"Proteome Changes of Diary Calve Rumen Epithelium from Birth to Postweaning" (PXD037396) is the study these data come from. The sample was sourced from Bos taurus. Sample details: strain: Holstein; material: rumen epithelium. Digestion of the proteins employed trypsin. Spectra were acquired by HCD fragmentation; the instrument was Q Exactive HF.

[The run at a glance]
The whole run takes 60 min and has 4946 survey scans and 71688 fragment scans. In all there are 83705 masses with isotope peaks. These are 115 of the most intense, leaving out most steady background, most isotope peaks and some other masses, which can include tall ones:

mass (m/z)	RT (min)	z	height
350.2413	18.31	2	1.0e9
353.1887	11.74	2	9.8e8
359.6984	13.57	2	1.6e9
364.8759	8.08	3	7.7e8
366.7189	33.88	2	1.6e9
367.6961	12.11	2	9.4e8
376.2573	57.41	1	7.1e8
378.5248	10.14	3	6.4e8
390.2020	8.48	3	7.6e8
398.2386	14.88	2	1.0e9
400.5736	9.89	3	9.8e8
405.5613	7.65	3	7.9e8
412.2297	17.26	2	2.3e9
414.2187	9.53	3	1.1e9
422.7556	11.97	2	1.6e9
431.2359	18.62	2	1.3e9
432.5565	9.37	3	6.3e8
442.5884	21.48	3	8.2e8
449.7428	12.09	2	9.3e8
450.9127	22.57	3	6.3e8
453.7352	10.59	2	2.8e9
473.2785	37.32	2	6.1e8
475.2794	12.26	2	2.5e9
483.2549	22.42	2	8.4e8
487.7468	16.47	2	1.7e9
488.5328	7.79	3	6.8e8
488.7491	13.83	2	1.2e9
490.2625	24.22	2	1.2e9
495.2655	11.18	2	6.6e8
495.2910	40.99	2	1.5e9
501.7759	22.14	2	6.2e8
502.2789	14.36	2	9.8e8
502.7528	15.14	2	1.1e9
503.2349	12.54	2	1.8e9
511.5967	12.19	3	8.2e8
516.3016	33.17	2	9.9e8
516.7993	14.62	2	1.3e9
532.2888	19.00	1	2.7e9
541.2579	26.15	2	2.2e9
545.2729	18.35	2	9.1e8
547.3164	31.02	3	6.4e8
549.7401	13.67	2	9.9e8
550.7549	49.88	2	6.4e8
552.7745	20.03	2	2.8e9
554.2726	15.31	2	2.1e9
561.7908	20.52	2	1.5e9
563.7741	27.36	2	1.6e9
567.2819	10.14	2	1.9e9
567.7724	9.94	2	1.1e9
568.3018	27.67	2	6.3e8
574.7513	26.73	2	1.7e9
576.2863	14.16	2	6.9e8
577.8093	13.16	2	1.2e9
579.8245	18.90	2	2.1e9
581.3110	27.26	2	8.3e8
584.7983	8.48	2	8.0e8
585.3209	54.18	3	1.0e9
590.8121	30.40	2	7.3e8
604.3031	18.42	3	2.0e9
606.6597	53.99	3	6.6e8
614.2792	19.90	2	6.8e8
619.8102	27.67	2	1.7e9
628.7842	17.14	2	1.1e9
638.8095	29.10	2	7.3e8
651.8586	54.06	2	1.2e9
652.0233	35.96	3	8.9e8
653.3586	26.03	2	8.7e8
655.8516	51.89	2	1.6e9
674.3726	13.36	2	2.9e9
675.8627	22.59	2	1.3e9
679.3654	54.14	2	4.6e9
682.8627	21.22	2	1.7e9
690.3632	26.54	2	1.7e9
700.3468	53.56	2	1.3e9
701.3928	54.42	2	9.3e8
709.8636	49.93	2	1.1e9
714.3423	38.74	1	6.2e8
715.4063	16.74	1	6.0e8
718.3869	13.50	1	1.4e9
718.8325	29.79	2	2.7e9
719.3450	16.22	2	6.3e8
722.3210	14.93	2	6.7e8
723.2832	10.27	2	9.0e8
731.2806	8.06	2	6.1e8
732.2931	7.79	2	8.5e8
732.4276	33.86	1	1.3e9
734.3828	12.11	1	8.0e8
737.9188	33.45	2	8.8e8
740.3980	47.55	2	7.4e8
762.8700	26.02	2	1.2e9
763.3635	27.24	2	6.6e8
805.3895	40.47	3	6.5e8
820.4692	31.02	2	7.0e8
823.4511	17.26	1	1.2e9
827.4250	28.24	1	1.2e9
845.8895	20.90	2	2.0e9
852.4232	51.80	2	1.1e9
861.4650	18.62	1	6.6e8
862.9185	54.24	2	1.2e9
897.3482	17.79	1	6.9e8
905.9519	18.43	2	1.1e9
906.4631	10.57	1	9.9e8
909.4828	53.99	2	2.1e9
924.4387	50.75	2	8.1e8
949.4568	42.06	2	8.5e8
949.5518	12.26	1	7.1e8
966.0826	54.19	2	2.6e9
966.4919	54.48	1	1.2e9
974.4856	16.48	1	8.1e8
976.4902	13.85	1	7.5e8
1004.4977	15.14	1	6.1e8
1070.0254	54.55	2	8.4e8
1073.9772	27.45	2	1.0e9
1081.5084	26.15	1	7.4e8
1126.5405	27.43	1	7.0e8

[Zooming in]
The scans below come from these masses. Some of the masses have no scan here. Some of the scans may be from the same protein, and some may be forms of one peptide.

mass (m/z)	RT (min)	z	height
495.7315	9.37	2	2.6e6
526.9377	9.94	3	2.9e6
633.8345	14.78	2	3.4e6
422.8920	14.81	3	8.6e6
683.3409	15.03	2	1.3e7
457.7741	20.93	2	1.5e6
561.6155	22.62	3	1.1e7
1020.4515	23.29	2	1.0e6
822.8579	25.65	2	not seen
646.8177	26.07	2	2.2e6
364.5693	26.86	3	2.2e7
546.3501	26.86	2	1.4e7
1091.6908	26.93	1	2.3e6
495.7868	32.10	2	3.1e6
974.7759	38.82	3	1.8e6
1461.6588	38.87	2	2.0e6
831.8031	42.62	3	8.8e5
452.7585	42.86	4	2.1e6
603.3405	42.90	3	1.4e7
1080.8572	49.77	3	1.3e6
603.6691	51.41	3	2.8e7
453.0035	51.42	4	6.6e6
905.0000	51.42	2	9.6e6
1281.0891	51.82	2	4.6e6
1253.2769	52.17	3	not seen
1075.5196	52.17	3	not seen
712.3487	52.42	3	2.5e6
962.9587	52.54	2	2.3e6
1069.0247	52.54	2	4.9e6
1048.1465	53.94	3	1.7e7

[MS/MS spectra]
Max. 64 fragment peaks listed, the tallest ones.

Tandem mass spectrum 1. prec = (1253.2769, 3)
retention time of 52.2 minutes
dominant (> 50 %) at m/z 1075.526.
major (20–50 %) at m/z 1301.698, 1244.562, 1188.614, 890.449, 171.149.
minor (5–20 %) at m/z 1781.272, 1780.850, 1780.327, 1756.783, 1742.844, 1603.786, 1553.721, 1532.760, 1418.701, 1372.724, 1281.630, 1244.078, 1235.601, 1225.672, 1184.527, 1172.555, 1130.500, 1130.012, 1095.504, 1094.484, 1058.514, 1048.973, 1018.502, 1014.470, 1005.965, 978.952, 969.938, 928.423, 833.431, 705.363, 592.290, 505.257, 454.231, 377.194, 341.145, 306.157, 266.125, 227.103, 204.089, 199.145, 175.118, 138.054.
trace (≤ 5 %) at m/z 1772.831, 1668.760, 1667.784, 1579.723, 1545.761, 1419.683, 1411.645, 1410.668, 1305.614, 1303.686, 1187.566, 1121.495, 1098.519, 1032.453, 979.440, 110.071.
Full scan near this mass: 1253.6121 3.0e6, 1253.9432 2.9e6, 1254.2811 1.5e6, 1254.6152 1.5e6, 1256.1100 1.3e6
Possible identities:
1. VVPENLGLQEGTHELC[Carbamidomethyl]YNTAC[Carbamidomethyl]ALIGQGQLSQAMR | 0.99
Assignments:
- 110.071: H immonium
- 171.149: a2
- 175.118: y1
- 199.145: b2
- 227.103: internal-PE
- 306.157: y2
- 341.145: internal-PEN
- 377.194: y3
- 454.231: internal-PENL
- 505.257: y4
- 592.290: y5
- 705.363: y6
- 833.431: y7
- 890.449: y8
- 1018.502: y9
- 1058.514: y10-NH3
- 1075.526: y10
- 1184.527: b21-H2O++
- 1188.614: y11
- 1301.698: y12
- 1372.724: y13
- 1532.760: y14
- 1553.721: y28++
- 1603.786: y15
- 1780.327: y32++

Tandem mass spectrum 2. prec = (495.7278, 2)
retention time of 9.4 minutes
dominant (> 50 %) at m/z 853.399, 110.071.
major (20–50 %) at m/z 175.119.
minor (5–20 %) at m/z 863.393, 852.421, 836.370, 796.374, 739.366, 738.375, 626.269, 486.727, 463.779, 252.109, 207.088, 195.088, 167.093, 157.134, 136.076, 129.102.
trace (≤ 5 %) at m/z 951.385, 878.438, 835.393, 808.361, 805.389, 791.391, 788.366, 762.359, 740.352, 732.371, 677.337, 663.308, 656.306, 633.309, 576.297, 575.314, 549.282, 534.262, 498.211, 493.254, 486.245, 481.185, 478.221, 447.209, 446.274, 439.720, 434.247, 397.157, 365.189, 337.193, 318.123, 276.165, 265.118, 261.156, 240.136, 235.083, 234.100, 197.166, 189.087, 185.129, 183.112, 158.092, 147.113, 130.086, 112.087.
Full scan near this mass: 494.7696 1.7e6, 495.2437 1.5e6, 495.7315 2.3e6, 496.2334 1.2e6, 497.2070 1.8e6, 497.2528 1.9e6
Possible identities:
1. HGGLQYC[Carbamidomethyl]R | 0.90
Assignments:
- 110.071: H immonium
- 112.087: R-NH3 immonium
- 136.076: Y immonium
- 158.092: y1-NH3
- 167.093: a2
- 175.119: y1
- 195.088: b2
- 234.100: b3-H2O
- 252.109: b3
- 318.123: y2-NH3
- 365.189: b4
- 481.185: y3-NH3
- 486.727: parent-H2O++
- 493.254: b5
- 498.211: y3
- 626.269: y4
- 656.306: b6
- 739.366: y5
- 796.374: y6
- 836.370: y7-NH3
- 853.399: y7
Further peaks fit a co-eluting peptide: HNYEGTLR, charge 2, m/z 495.24; its peaks: y4 446.274, y5 575.314, y6 738.375, y7 852.421

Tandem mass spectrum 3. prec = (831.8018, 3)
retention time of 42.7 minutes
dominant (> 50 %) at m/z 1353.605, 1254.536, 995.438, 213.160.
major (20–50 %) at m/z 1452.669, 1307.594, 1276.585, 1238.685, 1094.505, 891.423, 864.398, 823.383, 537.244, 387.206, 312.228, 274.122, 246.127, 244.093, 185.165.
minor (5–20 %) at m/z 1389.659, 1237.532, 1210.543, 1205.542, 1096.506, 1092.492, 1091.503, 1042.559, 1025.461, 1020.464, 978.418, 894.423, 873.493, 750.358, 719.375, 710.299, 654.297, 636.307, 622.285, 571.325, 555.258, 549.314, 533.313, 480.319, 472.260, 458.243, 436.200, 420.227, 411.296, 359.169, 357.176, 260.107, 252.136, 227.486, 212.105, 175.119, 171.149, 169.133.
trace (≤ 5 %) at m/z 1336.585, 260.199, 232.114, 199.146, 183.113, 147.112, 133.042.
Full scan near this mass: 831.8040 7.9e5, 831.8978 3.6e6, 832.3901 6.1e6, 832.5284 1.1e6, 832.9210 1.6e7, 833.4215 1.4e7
Possible identities:
1. LAIHNPNLPATLPVTSQNIQPVR | 0.90
Assignments:
- 175.119: y1
- 549.314: b5
- 571.325: y10++
- 873.493: b8
- 1042.559: y9
- 1238.685: y11
Further peaks fit a co-eluting peptide: C[Carbamidomethyl]LLANAEGDGELC[Carbamidomethyl]IK, charge 2, m/z 831.89; its peaks: y1 147.112, y2 260.199, b2 274.122, b3 387.206, y3 420.227, b4 458.243, y4 533.313, y6 719.375, y8 891.423, y9 1020.464, y10 1091.503, y11 1205.542, y12 1276.585, y13 1389.659

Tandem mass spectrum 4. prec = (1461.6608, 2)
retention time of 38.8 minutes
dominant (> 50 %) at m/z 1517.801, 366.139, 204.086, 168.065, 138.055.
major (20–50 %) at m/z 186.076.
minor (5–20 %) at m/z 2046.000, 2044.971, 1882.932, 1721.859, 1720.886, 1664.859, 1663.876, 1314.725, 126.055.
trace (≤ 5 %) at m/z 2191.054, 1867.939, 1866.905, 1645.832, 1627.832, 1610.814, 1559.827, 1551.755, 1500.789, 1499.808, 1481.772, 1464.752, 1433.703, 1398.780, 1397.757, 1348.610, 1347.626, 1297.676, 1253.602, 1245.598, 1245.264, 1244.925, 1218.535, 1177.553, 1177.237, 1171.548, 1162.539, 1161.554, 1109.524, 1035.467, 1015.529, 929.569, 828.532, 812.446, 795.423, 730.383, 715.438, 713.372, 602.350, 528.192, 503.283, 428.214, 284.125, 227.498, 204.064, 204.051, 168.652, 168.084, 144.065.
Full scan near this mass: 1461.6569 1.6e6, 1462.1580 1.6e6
Possible identities:
1. GVN[Glycan:HexNAc4Hex4Fuc1]DTLLVNELK at M+1 | 0.90
Assignments:
- 138.055: oxonium HexNAc fragment
- 144.065: oxonium HexNAc fragment
- 168.065: oxonium HexNAc-2H2O
- 186.076: oxonium HexNAc-H2O
- 204.086: oxonium HexNAc
- 366.139: oxonium HexHexNAc
- 503.283: y4
- 528.192: oxonium Hex2HexNAc
- 602.350: y5
- 713.372: b7
- 715.438: y6
- 795.423: b8-NH3
- 812.446: b8
- 828.532: y7
- 929.569: y8
- 1314.725: Y0
- 1517.801: Y1
- 1663.876: Y1+Fuc
- 1720.886: Y2
- 1882.932: Y3
- 2044.971: Y4

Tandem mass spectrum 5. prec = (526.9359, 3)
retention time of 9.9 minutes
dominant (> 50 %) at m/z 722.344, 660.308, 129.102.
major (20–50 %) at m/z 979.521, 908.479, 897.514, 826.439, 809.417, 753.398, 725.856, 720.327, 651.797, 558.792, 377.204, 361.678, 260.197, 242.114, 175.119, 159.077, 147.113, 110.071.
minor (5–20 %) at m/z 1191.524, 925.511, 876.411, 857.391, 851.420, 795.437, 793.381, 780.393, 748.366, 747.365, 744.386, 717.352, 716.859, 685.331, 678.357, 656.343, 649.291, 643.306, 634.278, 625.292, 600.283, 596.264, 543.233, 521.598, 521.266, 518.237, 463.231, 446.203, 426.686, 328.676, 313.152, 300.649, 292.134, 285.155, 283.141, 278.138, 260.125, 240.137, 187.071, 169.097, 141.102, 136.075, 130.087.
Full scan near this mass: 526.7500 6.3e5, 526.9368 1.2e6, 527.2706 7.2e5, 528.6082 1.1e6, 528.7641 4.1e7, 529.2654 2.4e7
Possible identities:
1. KGNYHAVYRDDLK | 0.99
Assignments:
- 110.071: H immonium
- 129.102: y1-H2O
- 130.087: y1-NH3
- 136.075: Y immonium
- 147.113: y1
- 169.097: b2-NH3
- 260.197: y2
- 283.141: b3-NH3
- 292.134: b5-NH3++
- 300.649: b5++
- 446.203: b4-NH3
- 463.231: b4
- 521.266: parent-NH3+++
- 521.598: parent-NH3+++ M+1
- 558.792: y9++
- 600.283: b5
- 651.797: b11-NH3++
- 660.308: b11++
- 716.859: b12++
- 717.352: y12-NH3++
- 725.856: y12++
- 809.417: y6
- 908.479: y7
- 979.521: y8
Further peaks fit a co-eluting peptide: TGTAPTYEGR, charge 2, m/z 526.75; its peaks: b2 159.077, y1 175.119, b3 260.125, y5 625.292, y6 722.344, y7 793.381

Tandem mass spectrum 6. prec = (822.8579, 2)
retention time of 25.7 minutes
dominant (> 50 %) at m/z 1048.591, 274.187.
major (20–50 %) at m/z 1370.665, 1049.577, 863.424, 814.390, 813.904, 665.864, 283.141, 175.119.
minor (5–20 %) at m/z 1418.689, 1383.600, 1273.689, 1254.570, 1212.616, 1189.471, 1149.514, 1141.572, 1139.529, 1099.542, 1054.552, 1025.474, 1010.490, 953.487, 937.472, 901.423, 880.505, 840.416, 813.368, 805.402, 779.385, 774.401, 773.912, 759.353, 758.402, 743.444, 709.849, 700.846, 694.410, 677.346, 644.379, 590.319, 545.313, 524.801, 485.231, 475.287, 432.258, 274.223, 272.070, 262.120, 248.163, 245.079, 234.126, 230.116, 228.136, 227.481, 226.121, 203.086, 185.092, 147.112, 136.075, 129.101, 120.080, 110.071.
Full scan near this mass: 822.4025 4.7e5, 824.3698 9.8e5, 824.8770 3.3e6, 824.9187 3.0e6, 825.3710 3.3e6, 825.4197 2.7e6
Possible identities:
1. NFEDEFGTASDKER | 0.90
Assignments:
- 120.080: F immonium
- 175.119: y1
- 234.126: a2
- 262.120: b2
- 432.258: y3
- 863.424: y8
- 1010.490: y9
- 1139.529: y10
- 1254.570: y11
- 1383.600: y12

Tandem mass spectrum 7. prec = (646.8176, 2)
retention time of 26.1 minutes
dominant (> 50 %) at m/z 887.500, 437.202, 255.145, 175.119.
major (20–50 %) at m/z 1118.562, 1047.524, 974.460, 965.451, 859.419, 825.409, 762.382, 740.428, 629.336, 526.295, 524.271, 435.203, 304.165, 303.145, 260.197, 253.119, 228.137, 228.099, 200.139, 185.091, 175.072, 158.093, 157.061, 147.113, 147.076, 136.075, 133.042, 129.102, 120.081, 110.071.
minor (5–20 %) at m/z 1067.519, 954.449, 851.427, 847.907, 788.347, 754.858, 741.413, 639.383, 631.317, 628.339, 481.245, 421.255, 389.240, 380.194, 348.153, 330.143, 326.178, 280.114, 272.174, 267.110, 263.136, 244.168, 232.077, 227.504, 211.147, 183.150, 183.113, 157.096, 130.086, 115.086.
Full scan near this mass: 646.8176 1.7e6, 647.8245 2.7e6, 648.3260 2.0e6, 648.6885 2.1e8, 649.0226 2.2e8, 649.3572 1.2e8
Possible identities:
1. SSAC[Carbamidomethyl]FTLHELK | 0.99
Assignments:
- 110.071: H immonium
- 120.081: F immonium
- 129.102: y1-H2O
- 130.086: y1-NH3
- 133.042: C(cam) immonium
- 147.076: a2
- 147.113: y1
- 157.061: b2-H2O
- 175.072: b2
- 228.099: b3-H2O
- 260.197: y2
- 380.194: internal-LHE
- 389.240: y3
- 524.271: y8++
- 526.295: y4
- 639.383: y5
- 740.428: y6
- 887.500: y7
- 1047.524: y8
- 1118.562: y9

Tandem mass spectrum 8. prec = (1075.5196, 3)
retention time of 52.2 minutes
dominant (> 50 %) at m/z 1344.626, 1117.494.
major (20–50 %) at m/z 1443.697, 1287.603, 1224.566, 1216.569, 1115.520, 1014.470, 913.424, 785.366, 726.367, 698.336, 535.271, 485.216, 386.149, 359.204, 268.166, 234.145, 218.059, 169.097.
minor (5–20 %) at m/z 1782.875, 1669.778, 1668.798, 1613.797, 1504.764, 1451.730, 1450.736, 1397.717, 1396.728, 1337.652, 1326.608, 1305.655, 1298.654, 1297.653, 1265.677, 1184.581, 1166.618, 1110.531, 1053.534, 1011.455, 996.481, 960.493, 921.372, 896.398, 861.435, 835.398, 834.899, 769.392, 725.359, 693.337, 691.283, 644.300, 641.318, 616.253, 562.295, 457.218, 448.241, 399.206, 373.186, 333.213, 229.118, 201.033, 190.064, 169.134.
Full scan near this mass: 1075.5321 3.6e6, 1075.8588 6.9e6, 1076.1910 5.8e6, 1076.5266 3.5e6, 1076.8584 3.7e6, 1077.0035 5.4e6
Possible identities:
1. GC[Carbamidomethyl]PAVMPIDHVYGTLGIVGATTTQSYSDVSK | 0.99
Assignments:
- 169.097: internal-PA
- 190.064: a2
- 218.059: b2
- 229.118: internal-ID
- 234.145: y2
- 268.166: internal-PAV
- 333.213: y3
- 386.149: b4
- 399.206: internal-PAVM
- 448.241: y4
- 457.218: y8++
- 485.216: b5
- 535.271: y5
- 562.295: internal-PIDHV
- 616.253: b6
- 644.300: y12++
- 698.336: y6
- 725.359: internal-PIDHVY
- 785.366: y7
- 834.899: b16++
- 835.398: b16++ M+1
- 896.398: y8-NH3
- 913.424: y8
- 1014.470: y9
- 1115.520: y10
- 1216.569: y11
- 1287.603: y12
- 1326.608: y13-H2O
- 1344.626: y13
- 1443.697: y14
- 1613.797: y16
- 1668.798: b16

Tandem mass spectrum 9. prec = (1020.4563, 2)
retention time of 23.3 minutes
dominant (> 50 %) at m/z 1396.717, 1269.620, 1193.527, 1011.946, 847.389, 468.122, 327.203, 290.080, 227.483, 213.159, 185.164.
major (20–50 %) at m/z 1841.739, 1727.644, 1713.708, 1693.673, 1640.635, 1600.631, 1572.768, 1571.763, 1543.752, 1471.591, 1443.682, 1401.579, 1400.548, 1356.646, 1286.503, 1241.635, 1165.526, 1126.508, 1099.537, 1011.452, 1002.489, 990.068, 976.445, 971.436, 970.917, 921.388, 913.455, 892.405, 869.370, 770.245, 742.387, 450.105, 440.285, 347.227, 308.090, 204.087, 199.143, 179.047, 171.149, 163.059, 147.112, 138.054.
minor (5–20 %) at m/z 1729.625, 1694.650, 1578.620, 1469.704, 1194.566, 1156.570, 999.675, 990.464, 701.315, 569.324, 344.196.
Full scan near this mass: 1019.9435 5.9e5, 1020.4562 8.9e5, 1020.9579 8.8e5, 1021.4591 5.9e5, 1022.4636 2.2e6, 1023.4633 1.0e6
Possible identities:
1. VVQLEANC[Carbamidomethyl]QEPC[Carbamidomethyl]QDTVK and a sodium ion in place of a proton (+21.982 Da), position not fixed by the fragments | 0.90
Assignments:
- 147.112: y1
- 171.149: a2
- 199.143: b2
- 327.203: b3
- 347.227: y3
- 440.285: b4
- 569.324: b5
- 847.389: y7
- 921.388: y15++
- 970.917: y16++
- 1011.452: parent-H2O++
- 1011.946: parent-NH3++
- 1165.526: a10
- 1193.527: b10
- 1286.503: y10
- 1400.548: y11
- 1471.591: y12
- 1600.631: y13
- 1693.673: b14
- 1713.708: y14

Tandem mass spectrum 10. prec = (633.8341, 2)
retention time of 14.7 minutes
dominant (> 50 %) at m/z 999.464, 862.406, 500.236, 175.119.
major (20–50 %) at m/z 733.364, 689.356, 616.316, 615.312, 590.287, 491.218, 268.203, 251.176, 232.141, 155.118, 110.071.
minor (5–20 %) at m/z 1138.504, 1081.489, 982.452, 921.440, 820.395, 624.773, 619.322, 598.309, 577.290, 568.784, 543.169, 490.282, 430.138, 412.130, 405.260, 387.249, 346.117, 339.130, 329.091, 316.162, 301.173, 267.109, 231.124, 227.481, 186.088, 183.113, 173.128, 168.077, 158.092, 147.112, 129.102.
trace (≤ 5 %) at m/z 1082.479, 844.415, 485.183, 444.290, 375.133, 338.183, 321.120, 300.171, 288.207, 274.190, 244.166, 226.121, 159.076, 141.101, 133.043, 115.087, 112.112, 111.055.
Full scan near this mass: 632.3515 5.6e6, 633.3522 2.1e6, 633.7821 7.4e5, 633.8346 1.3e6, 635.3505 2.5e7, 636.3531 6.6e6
Possible identities:
1. LKYENEMALR | 0.90
Assignments:
- 158.092: y1-NH3
- 175.119: y1
- 288.207: y2
- 316.162: b5-NH3++
- 375.133: internal-NEM
- 490.282: y4
- 577.290: y9++
- 619.322: y5
- 733.364: y6
- 862.406: y7
Further peaks fit a co-eluting peptide: QGC[Carbamidomethyl]TMVVGSDGR, charge 2, m/z 633.78; its peaks: b2 186.088, y2 232.141, b3 346.117, y5 491.218, y6 590.287, y7 689.356, y8 820.395, y9 921.440, y11 1138.504

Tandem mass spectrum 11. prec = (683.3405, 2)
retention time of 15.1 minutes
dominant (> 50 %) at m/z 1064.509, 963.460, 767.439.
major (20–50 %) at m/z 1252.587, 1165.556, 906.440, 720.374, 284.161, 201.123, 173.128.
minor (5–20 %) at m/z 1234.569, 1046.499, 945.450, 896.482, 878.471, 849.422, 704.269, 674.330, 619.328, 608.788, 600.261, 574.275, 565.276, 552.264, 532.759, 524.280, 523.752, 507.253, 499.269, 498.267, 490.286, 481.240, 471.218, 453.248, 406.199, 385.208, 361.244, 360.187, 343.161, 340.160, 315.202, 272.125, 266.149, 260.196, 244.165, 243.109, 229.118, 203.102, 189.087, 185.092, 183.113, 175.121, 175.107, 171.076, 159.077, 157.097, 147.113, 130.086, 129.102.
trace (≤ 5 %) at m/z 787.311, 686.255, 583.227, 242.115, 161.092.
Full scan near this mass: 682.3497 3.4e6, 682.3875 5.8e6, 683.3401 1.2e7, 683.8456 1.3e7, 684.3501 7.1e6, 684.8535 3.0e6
Possible identities:
1. ISTTGGETEETLK | 0.99
Assignments:
- 129.102: y1-H2O
- 130.086: y1-NH3
- 147.113: y1
- 159.077: internal-TG
- 161.092: internal-ST-CO
- 171.076: internal-ST-H2O
- 173.128: a2
- 175.107: internal-TT-CO
- 183.113: b2-H2O
- 185.092: internal-TT-H2O
- 189.087: internal-ST
- 201.123: b2
- 203.102: internal-TT
- 260.196: y2
- 284.161: b3-H2O
- 361.244: y3
- 385.208: b4-H2O
- 490.286: y4
- 523.752: y10-H2O++
- 532.759: y10++
- 574.275: y11-H2O++
- 619.328: y5
- 674.330: parent-H2O++
- 720.374: y6
- 849.422: y7
- 906.440: y8
- 945.450: y9-H2O
- 963.460: y9
- 1046.499: y10-H2O
- 1064.509: y10
- 1165.556: y11
- 1234.569: y12-H2O
- 1252.587: y12

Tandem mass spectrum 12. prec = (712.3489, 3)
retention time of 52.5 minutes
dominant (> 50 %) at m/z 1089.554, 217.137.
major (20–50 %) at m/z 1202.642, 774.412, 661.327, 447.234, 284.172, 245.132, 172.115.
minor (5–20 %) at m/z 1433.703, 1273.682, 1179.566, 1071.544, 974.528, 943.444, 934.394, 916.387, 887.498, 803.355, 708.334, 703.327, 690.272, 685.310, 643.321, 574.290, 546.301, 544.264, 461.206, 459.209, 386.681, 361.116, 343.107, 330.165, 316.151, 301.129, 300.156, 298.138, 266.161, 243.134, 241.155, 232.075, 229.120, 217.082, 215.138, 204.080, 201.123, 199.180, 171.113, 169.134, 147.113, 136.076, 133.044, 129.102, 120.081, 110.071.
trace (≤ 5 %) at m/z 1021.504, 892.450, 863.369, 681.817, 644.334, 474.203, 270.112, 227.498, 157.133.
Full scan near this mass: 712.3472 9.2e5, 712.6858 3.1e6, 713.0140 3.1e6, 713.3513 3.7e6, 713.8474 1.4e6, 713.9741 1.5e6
Possible identities:
1. MLTDLEC[Carbamidomethyl]AINSLIDVYHK | 0.90
Assignments:
- 110.071: H immonium
- 129.102: y1-H2O
- 133.044: C(cam) immonium
- 136.076: Y immonium
- 147.113: y1
- 201.123: internal-SL
- 204.080: internal-C[Carbamidomethyl]A-CO
- 215.138: internal-LT
- 217.082: internal-TD
- 217.137: a2
- 232.075: internal-C[Carbamidomethyl]A
- 243.134: internal-LE
- 245.132: b2
- 266.161: y2-H2O
- 284.172: y2
- 301.129: internal-YH
- 330.165: internal-LTD
- 343.107: internal-EC[Carbamidomethyl]A-H2O
- 361.116: internal-EC[Carbamidomethyl]A
- 447.234: y3
- 459.209: internal-TDLE
- 461.206: b4
- 474.203: internal-LEC[Carbamidomethyl]A
- 546.301: y4
- 574.290: b5
- 643.321: y5-H2O
- 661.327: y5
- 703.327: b6
- 774.412: y6
- 863.369: b7
- 887.498: y7
- 916.387: b8-H2O
- 934.394: b8
- 974.528: y8
- 1071.544: y9-NH3

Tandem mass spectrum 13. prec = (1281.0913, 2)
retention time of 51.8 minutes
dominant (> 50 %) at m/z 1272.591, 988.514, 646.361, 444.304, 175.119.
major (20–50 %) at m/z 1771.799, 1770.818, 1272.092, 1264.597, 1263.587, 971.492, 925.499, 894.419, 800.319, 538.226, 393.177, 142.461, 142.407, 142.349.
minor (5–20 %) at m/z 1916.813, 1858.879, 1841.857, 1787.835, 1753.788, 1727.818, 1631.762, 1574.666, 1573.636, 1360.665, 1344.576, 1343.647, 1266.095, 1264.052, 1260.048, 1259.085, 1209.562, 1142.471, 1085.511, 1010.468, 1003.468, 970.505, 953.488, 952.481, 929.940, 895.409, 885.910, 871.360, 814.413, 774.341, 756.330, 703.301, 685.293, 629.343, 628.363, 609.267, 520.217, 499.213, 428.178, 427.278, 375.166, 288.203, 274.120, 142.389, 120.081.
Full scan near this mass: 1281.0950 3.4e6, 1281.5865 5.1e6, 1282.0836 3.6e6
Possible identities:
1. GSFTYFAPSNEAWDNLDSDIRR | 0.90
Assignments:
- 120.081: F immonium
- 175.119: y1
- 274.120: b3-H2O
- 375.166: b4-H2O
- 393.177: b4
- 427.278: y3-NH3
- 428.178: internal-PSNE
- 444.304: y3
- 499.213: internal-PSNEA
- 538.226: b5-H2O
- 628.363: y5-H2O
- 629.343: y5-NH3
- 646.361: y5
- 685.293: b6-H2O
- 703.301: b6
- 756.330: b7-H2O
- 774.341: b7
- 885.910: y15-NH3++
- 894.419: y15++
- 929.940: y16++
- 970.505: y8-H2O
- 971.492: y8-NH3
- 988.514: y8
- 1003.468: y17++
- 1272.092: parent-H2O++
- 1272.591: parent-NH3++
- 1343.647: y11-NH3
- 1360.665: y11
- 1573.636: b14
- 1770.818: y15-NH3
- 1787.835: y15
- 1841.857: y16-NH3
- 1858.879: y16

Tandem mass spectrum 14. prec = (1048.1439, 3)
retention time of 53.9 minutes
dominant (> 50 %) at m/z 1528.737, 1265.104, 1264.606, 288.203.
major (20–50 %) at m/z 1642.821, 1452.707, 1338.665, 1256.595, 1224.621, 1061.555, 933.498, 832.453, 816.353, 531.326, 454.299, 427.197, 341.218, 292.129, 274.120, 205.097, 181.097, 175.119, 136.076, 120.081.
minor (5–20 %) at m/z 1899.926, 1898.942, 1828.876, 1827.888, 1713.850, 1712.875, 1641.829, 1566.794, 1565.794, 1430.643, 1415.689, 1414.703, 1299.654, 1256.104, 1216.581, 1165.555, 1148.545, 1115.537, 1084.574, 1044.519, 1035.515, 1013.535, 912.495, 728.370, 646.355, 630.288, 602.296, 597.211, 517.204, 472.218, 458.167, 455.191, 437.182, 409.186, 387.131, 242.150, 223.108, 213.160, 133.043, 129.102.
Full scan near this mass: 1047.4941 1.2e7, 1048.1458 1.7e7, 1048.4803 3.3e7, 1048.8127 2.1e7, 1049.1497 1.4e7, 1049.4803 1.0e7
Possible identities:
1. FGSYC[Carbamidomethyl]PTTC[Carbamidomethyl]GIADFLNNYQTSVDKDLR | 0.99
Assignments:
- 120.081: F immonium
- 133.043: C(cam) immonium
- 136.076: Y immonium
- 175.119: y1
- 205.097: b2
- 242.150: internal-GIA
- 274.120: b3-H2O
- 288.203: y2
- 292.129: b3
- 427.197: a4
- 437.182: b4-H2O
- 455.191: b4
- 517.204: internal-PTTC[Carbamidomethyl]G
- 531.326: y4
- 597.211: b5-H2O
- 630.288: internal-PTTC[Carbamidomethyl]GI
- 646.355: y5
- 832.453: y7
- 933.498: y8
- 1061.555: y9
- 1165.555: y20++
- 1224.621: y10
- 1256.104: y22-NH3++
- 1256.595: y22-NH3++ M+1
- 1264.606: y22++
- 1265.104: y22++ M+1
- 1338.665: y11
- 1452.707: y12
- 1565.794: y13
- 1566.794: y13 M+1
- 1712.875: y14
- 1827.888: y15
- 1828.876: y15 M+1
- 1898.942: y16

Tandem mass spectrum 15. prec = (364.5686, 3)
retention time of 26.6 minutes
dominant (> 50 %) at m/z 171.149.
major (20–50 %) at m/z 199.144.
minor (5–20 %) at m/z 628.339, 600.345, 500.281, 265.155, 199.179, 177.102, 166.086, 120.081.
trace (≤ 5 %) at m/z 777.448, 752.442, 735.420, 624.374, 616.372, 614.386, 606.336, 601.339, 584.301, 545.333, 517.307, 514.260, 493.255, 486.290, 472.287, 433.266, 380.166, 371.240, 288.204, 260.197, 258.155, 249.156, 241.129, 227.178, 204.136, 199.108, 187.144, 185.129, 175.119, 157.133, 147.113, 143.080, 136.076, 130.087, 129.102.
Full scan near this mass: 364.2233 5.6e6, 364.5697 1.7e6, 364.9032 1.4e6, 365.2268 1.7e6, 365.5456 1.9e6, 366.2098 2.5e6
Possible identities:
1. LILQNHILK | 0.90
Assignments:
- 129.102: y1-H2O
- 130.087: y1-NH3
- 147.113: y1
- 187.144: y3++
- 199.179: a2
- 227.178: b2
- 260.197: y2
- 433.266: y7++
- 735.420: y6-NH3
- 752.442: y6

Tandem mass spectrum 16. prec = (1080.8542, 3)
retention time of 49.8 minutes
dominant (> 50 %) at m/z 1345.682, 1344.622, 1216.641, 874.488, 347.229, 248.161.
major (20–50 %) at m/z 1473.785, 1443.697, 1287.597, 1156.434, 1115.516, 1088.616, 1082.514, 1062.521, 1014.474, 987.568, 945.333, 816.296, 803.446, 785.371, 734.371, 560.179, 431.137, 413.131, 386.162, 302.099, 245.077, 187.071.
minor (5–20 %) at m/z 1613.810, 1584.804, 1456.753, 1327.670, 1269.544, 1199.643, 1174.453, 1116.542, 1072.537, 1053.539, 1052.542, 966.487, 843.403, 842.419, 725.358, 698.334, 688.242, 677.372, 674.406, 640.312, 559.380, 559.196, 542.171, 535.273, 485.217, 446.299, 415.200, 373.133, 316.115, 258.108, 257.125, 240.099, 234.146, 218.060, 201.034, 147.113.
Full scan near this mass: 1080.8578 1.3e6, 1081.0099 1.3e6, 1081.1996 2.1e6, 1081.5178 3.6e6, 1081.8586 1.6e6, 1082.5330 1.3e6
Relative to scan 8, the neutral mass is about 16.00 Da heavier. Shared peaks include that scan's y6, y7, y9, y10, y12, y13, y14 and y16.
Possible identities:
1. GC[Carbamidomethyl]PAVM[Oxidation]PIDHVYGTLGIVGATTTQSYSDVSK | 0.90
Assignments:
- 147.113: y1
- 218.060: b2
- 234.146: y2
- 485.217: b5
- 535.273: y5
- 698.334: y6
- 785.371: y7
- 1014.474: y9
- 1115.516: y10
- 1287.597: y12
- 1344.622: y13
- 1443.697: y14
- 1613.810: y16

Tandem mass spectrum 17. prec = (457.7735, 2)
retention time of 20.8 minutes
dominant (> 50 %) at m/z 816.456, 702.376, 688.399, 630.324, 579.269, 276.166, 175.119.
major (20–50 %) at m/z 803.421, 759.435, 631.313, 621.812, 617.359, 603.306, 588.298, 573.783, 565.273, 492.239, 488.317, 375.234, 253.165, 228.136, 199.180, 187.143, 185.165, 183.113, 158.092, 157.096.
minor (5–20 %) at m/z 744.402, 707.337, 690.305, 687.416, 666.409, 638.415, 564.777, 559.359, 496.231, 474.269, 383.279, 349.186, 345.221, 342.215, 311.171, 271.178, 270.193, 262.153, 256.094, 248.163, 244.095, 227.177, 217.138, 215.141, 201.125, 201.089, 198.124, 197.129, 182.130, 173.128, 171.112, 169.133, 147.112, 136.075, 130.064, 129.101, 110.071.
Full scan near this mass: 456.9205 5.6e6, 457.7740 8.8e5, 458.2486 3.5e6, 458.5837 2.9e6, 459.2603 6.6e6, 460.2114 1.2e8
Possible identities:
1. QVQALLSR | 0.99
Assignments:
- 158.092: y1-NH3
- 175.119: y1
- 228.136: b2
- 262.153: y2
- 271.178: y5-H2O++
- 375.234: y3
- 488.317: y4
- 559.359: y5
- 687.416: y6

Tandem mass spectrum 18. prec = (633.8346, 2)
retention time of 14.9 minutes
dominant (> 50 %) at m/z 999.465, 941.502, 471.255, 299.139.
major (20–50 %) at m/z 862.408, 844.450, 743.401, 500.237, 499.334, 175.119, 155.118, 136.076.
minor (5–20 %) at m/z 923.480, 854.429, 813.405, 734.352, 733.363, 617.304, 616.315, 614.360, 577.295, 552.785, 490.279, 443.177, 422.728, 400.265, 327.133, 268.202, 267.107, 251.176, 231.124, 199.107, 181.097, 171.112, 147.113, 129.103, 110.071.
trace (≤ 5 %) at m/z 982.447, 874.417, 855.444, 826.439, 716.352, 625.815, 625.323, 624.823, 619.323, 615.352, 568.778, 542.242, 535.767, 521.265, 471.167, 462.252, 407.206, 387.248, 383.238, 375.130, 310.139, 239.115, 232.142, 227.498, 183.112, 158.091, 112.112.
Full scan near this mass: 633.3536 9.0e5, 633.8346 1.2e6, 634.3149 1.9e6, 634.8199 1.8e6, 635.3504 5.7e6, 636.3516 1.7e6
Same precursor as scan 10 and at about the same time. Recurring here: scan 10's y1, y4, y5, y6 and y7.
Possible identities:
1. LKYENEMALR | 0.90
Assignments:
- 136.076: Y immonium
- 158.091: y1-NH3
- 175.119: y1
- 490.279: y4
- 568.778: y9-NH3++
- 619.323: y5
- 624.823: parent-H2O++
- 625.323: parent-H2O++ M+1
- 733.363: y6
- 862.408: y7

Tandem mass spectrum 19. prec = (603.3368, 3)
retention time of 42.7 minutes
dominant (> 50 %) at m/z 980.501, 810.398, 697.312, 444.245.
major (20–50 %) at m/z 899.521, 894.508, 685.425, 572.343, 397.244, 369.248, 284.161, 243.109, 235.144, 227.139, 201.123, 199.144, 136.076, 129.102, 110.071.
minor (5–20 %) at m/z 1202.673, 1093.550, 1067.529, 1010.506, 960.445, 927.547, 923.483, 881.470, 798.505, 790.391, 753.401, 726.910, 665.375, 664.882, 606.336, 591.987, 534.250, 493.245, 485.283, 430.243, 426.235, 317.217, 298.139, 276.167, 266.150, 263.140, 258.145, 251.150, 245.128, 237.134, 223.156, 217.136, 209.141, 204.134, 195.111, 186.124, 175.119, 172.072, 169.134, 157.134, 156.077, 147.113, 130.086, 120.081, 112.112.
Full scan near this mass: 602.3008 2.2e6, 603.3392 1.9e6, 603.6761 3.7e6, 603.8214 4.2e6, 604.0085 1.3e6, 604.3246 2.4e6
Possible identities:
1. NGAIHIFQEIIKPAEK | 0.99
Assignments:
- 110.071: H immonium
- 120.081: F immonium
- 129.102: y1-H2O
- 130.086: y1-NH3
- 147.113: y1
- 172.072: b2
- 243.109: b3
- 258.145: y2-H2O
- 298.139: internal-PAE
- 426.235: y4-H2O
- 444.245: y4
- 493.245: b5
- 572.343: y5
- 606.336: b6
- 685.425: y6
- 726.910: y12++
- 753.401: b7
- 798.505: y7
- 881.470: b8
- 927.547: y8
- 1010.506: b9
- 1202.673: y10

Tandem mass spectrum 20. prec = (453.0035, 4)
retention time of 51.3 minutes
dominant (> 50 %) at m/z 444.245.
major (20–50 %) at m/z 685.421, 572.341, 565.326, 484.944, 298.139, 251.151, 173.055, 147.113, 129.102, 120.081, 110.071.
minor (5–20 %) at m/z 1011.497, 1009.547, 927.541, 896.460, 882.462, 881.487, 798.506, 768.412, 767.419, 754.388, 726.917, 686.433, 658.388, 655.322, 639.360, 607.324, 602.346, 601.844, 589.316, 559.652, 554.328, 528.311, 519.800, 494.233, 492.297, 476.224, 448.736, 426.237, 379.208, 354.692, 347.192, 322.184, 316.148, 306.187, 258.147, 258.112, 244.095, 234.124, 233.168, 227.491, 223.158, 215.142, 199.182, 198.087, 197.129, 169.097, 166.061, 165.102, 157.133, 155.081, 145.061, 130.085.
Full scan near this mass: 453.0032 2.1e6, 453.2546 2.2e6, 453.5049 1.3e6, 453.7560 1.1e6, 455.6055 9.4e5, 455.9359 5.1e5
Relative to scan 19, this peptide measures about 1.00 Da heavier. Shared peaks include scan 19's y1, y4, y5, y6, y7, y8 and y12++. Moved by the same mass: that scan's b5 to 494.233, b6 to 607.324, b7 to 754.388, b8 to 882.462, b9 to 1011.497.
Possible identities:
1. N[Deamidated]GAIHIFQEIIKPAEK | 0.98
Assignments:
- 110.071: H immonium
- 120.081: F immonium
- 129.102: y1-H2O
- 130.085: y1-NH3
- 145.061: a2
- 147.113: y1
- 169.097: internal-PA
- 173.055: b2
- 244.095: b3
- 251.151: internal-IH
- 258.147: y2-H2O
- 298.139: internal-PAE
- 347.192: y3
- 379.208: internal-GAIH
- 426.237: y4-H2O
- 444.245: y4
- 476.224: b5-H2O
- 484.944: y12+++
- 494.233: b5
- 519.800: y9-NH3++
- 528.311: y9++
- 554.328: y5-H2O
- 565.326: y15+++
- 572.341: y5
- 589.316: b6-H2O
- 601.844: y10++
- 602.346: y10++ M+1
- 607.324: b6
- 658.388: y11++
- 685.421: y6
- 726.917: y12++
- 754.388: b7
- 767.419: b14++
- 798.506: y7
- 882.462: b8
- 927.541: y8
- 1011.497: b9

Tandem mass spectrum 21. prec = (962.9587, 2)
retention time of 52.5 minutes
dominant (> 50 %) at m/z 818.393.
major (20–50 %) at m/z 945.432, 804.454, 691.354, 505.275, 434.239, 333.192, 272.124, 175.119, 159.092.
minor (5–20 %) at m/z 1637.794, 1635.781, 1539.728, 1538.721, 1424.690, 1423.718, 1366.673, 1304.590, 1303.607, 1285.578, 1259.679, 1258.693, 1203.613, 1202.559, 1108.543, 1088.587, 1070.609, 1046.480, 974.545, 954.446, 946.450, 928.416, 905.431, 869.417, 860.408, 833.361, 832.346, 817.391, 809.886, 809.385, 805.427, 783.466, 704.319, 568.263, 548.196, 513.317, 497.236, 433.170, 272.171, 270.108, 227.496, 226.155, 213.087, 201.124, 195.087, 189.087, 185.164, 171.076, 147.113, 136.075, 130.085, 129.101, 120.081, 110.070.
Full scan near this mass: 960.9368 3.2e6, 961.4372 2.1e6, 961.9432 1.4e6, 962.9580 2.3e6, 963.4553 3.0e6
Possible identities:
1. TSTPN[Deamidated]GYDNGIIWATWK | 0.95
Assignments:
- 129.101: y1-H2O
- 130.085: y1-NH3
- 136.075: Y immonium
- 147.113: y1
- 159.092: W immonium
- 171.076: b2-H2O
- 189.087: b2
- 213.087: internal-PN[Deamidated]
- 270.108: internal-PN[Deamidated]G
- 272.124: b3-H2O
- 333.192: y2
- 433.170: internal-PN[Deamidated]GY
- 434.239: y3
- 505.275: y4
- 548.196: internal-PN[Deamidated]GYD
- 691.354: y5
- 809.385: y14-H2O++
- 809.886: y14-NH3++
- 818.393: y14++
- 860.408: y15-NH3++
- 954.446: parent-NH3++
- 974.545: y8
- 1088.587: y9
- 1203.613: y10
- 1366.673: y11
- 1538.721: y13
- 1539.728: y13 M+1
- 1635.781: y14

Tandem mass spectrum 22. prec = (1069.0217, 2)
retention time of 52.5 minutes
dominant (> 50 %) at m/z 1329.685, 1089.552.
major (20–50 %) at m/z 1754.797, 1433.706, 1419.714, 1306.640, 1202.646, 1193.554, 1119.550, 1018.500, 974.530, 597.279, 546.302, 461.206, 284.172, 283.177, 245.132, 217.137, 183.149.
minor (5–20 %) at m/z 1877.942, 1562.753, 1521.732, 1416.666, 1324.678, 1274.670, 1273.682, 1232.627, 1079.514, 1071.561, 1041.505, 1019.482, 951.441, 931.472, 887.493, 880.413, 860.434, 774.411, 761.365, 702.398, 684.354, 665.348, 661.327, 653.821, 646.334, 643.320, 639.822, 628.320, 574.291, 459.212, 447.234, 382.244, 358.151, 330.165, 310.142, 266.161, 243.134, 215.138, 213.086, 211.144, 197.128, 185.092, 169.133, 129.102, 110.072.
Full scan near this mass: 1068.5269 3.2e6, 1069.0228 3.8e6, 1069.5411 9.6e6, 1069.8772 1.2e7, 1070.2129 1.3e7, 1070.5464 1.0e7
Possible identities:
1. MLTDLEC[Carbamidomethyl]AIN[Deamidated]SLIDVYHK at M+1 | 0.90
Assignments:
- 110.072: H immonium
- 129.102: y1-H2O
- 217.137: a2
- 245.132: b2
- 266.161: y2-H2O
- 284.172: y2
- 330.165: internal-LTD
- 447.234: y3
- 459.212: internal-TDLE
- 461.206: b4
- 546.302: y4
- 574.291: b5
- 643.320: y5-H2O
- 661.327: y5
- 774.411: y6
- 887.493: y7
- 974.530: y8
- 1089.552: y9
- 1202.646: y10
- 1273.682: y11
- 1416.666: y12-NH3
- 1433.706: y12
- 1562.753: y13

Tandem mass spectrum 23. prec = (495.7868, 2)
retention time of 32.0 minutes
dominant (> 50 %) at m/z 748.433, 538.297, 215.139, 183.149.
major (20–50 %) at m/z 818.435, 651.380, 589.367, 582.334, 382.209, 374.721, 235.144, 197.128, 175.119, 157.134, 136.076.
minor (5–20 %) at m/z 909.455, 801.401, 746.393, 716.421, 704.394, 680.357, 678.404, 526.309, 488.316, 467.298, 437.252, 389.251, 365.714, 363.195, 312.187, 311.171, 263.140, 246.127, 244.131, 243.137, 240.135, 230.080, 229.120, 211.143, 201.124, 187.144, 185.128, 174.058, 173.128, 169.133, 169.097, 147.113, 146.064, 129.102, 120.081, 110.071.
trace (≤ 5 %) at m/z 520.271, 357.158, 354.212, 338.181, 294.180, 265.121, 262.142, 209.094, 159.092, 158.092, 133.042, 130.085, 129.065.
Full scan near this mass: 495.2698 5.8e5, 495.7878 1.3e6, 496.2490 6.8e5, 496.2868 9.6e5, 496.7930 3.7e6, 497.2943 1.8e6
Possible identities:
1. EIPITVYR | 0.99
Assignments:
- 136.076: Y immonium
- 158.092: y1-NH3
- 175.119: y1
- 215.139: a2
- 243.137: b2
- 312.187: a3
- 338.181: y2
- 365.714: y6-H2O++
- 374.721: y6++
- 437.252: y3
- 538.297: y4
- 651.380: y5
- 748.433: y6

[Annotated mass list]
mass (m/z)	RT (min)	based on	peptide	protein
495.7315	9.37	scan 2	HGGLQYC[Carbamidomethyl]R	PTGES
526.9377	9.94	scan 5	KGNYHAVYRDDLK	S100A8
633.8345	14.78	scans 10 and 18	LKYENEMALR	-
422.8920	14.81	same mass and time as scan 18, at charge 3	LKYENEMALR	-
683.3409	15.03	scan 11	ISTTGGETEETLK	POSTN
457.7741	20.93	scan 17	QVQALLSR	ARHGEF37
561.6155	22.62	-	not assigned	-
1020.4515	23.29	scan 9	VVQLEANC[Carbamidomethyl]QEPC[Carbamidomethyl]QDTVK and a sodium ion in place of a proton (+21.982 Da), position not fixed by the fragments	FGG
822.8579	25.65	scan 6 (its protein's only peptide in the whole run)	NFEDEFGTASDKER	CRNKL1 (rests on one peptide)
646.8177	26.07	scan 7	SSAC[Carbamidomethyl]FTLHELK	RANGAP1
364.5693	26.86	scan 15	LILQNHILK	POSTN
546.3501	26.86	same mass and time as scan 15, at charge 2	LILQNHILK	POSTN
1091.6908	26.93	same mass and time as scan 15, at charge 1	LILQNHILK	POSTN
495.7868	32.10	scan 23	EIPITVYR	a variant or close relative of POSTN
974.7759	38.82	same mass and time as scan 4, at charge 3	GVN[Glycan:HexNAc4Hex4Fuc1]DTLLVNELK at M+1	POSTN
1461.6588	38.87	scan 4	GVN[Glycan:HexNAc4Hex4Fuc1]DTLLVNELK at M+1	POSTN
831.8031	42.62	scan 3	LAIHNPNLPATLPVTSQNIQPVR	KLF5
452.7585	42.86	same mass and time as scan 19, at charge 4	NGAIHIFQEIIKPAEK	POSTN
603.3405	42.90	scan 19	NGAIHIFQEIIKPAEK	POSTN
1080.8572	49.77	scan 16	GC[Carbamidomethyl]PAVM[Oxidation]PIDHVYGTLGIVGATTTQSYSDVSK	POSTN
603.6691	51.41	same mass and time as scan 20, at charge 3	N[Deamidated]GAIHIFQEIIKPAEK	POSTN
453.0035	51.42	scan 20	N[Deamidated]GAIHIFQEIIKPAEK	POSTN
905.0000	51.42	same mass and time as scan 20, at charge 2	N[Deamidated]GAIHIFQEIIKPAEK	POSTN
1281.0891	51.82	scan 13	GSFTYFAPSNEAWDNLDSDIRR	POSTN
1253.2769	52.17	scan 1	VVPENLGLQEGTHELC[Carbamidomethyl]YNTAC[Carbamidomethyl]ALIGQGQLSQAMR	SRP72
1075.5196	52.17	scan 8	GC[Carbamidomethyl]PAVMPIDHVYGTLGIVGATTTQSYSDVSK	POSTN
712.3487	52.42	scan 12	MLTDLEC[Carbamidomethyl]AINSLIDVYHK	S100A8
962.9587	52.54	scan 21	TSTPN[Deamidated]GYDNGIIWATWK	FGG
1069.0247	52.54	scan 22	MLTDLEC[Carbamidomethyl]AIN[Deamidated]SLIDVYHK at M+1	S100A8
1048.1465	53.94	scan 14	FGSYC[Carbamidomethyl]PTTC[Carbamidomethyl]GIADFLNNYQTSVDKDLR	FGG

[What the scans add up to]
- Scans 4, 8, 11, 13, 15, 16, 19, 20 and 23: 7 peptides of Periostin (POSTN, D1Z308) or of its close relatives.
- Scans 5, 12 and 22: 2 peptides of Protein S100-A8 (S100A8, P28782). These scans cover residues 1-18 and 23-35 of its 89 residues.
- Scans 9, 14 and 21: 3 peptides of Fibrinogen gamma-B chain (FGG, P12799). These scans cover residues 39-65, 152-168 and 382-398 of its 444 residues.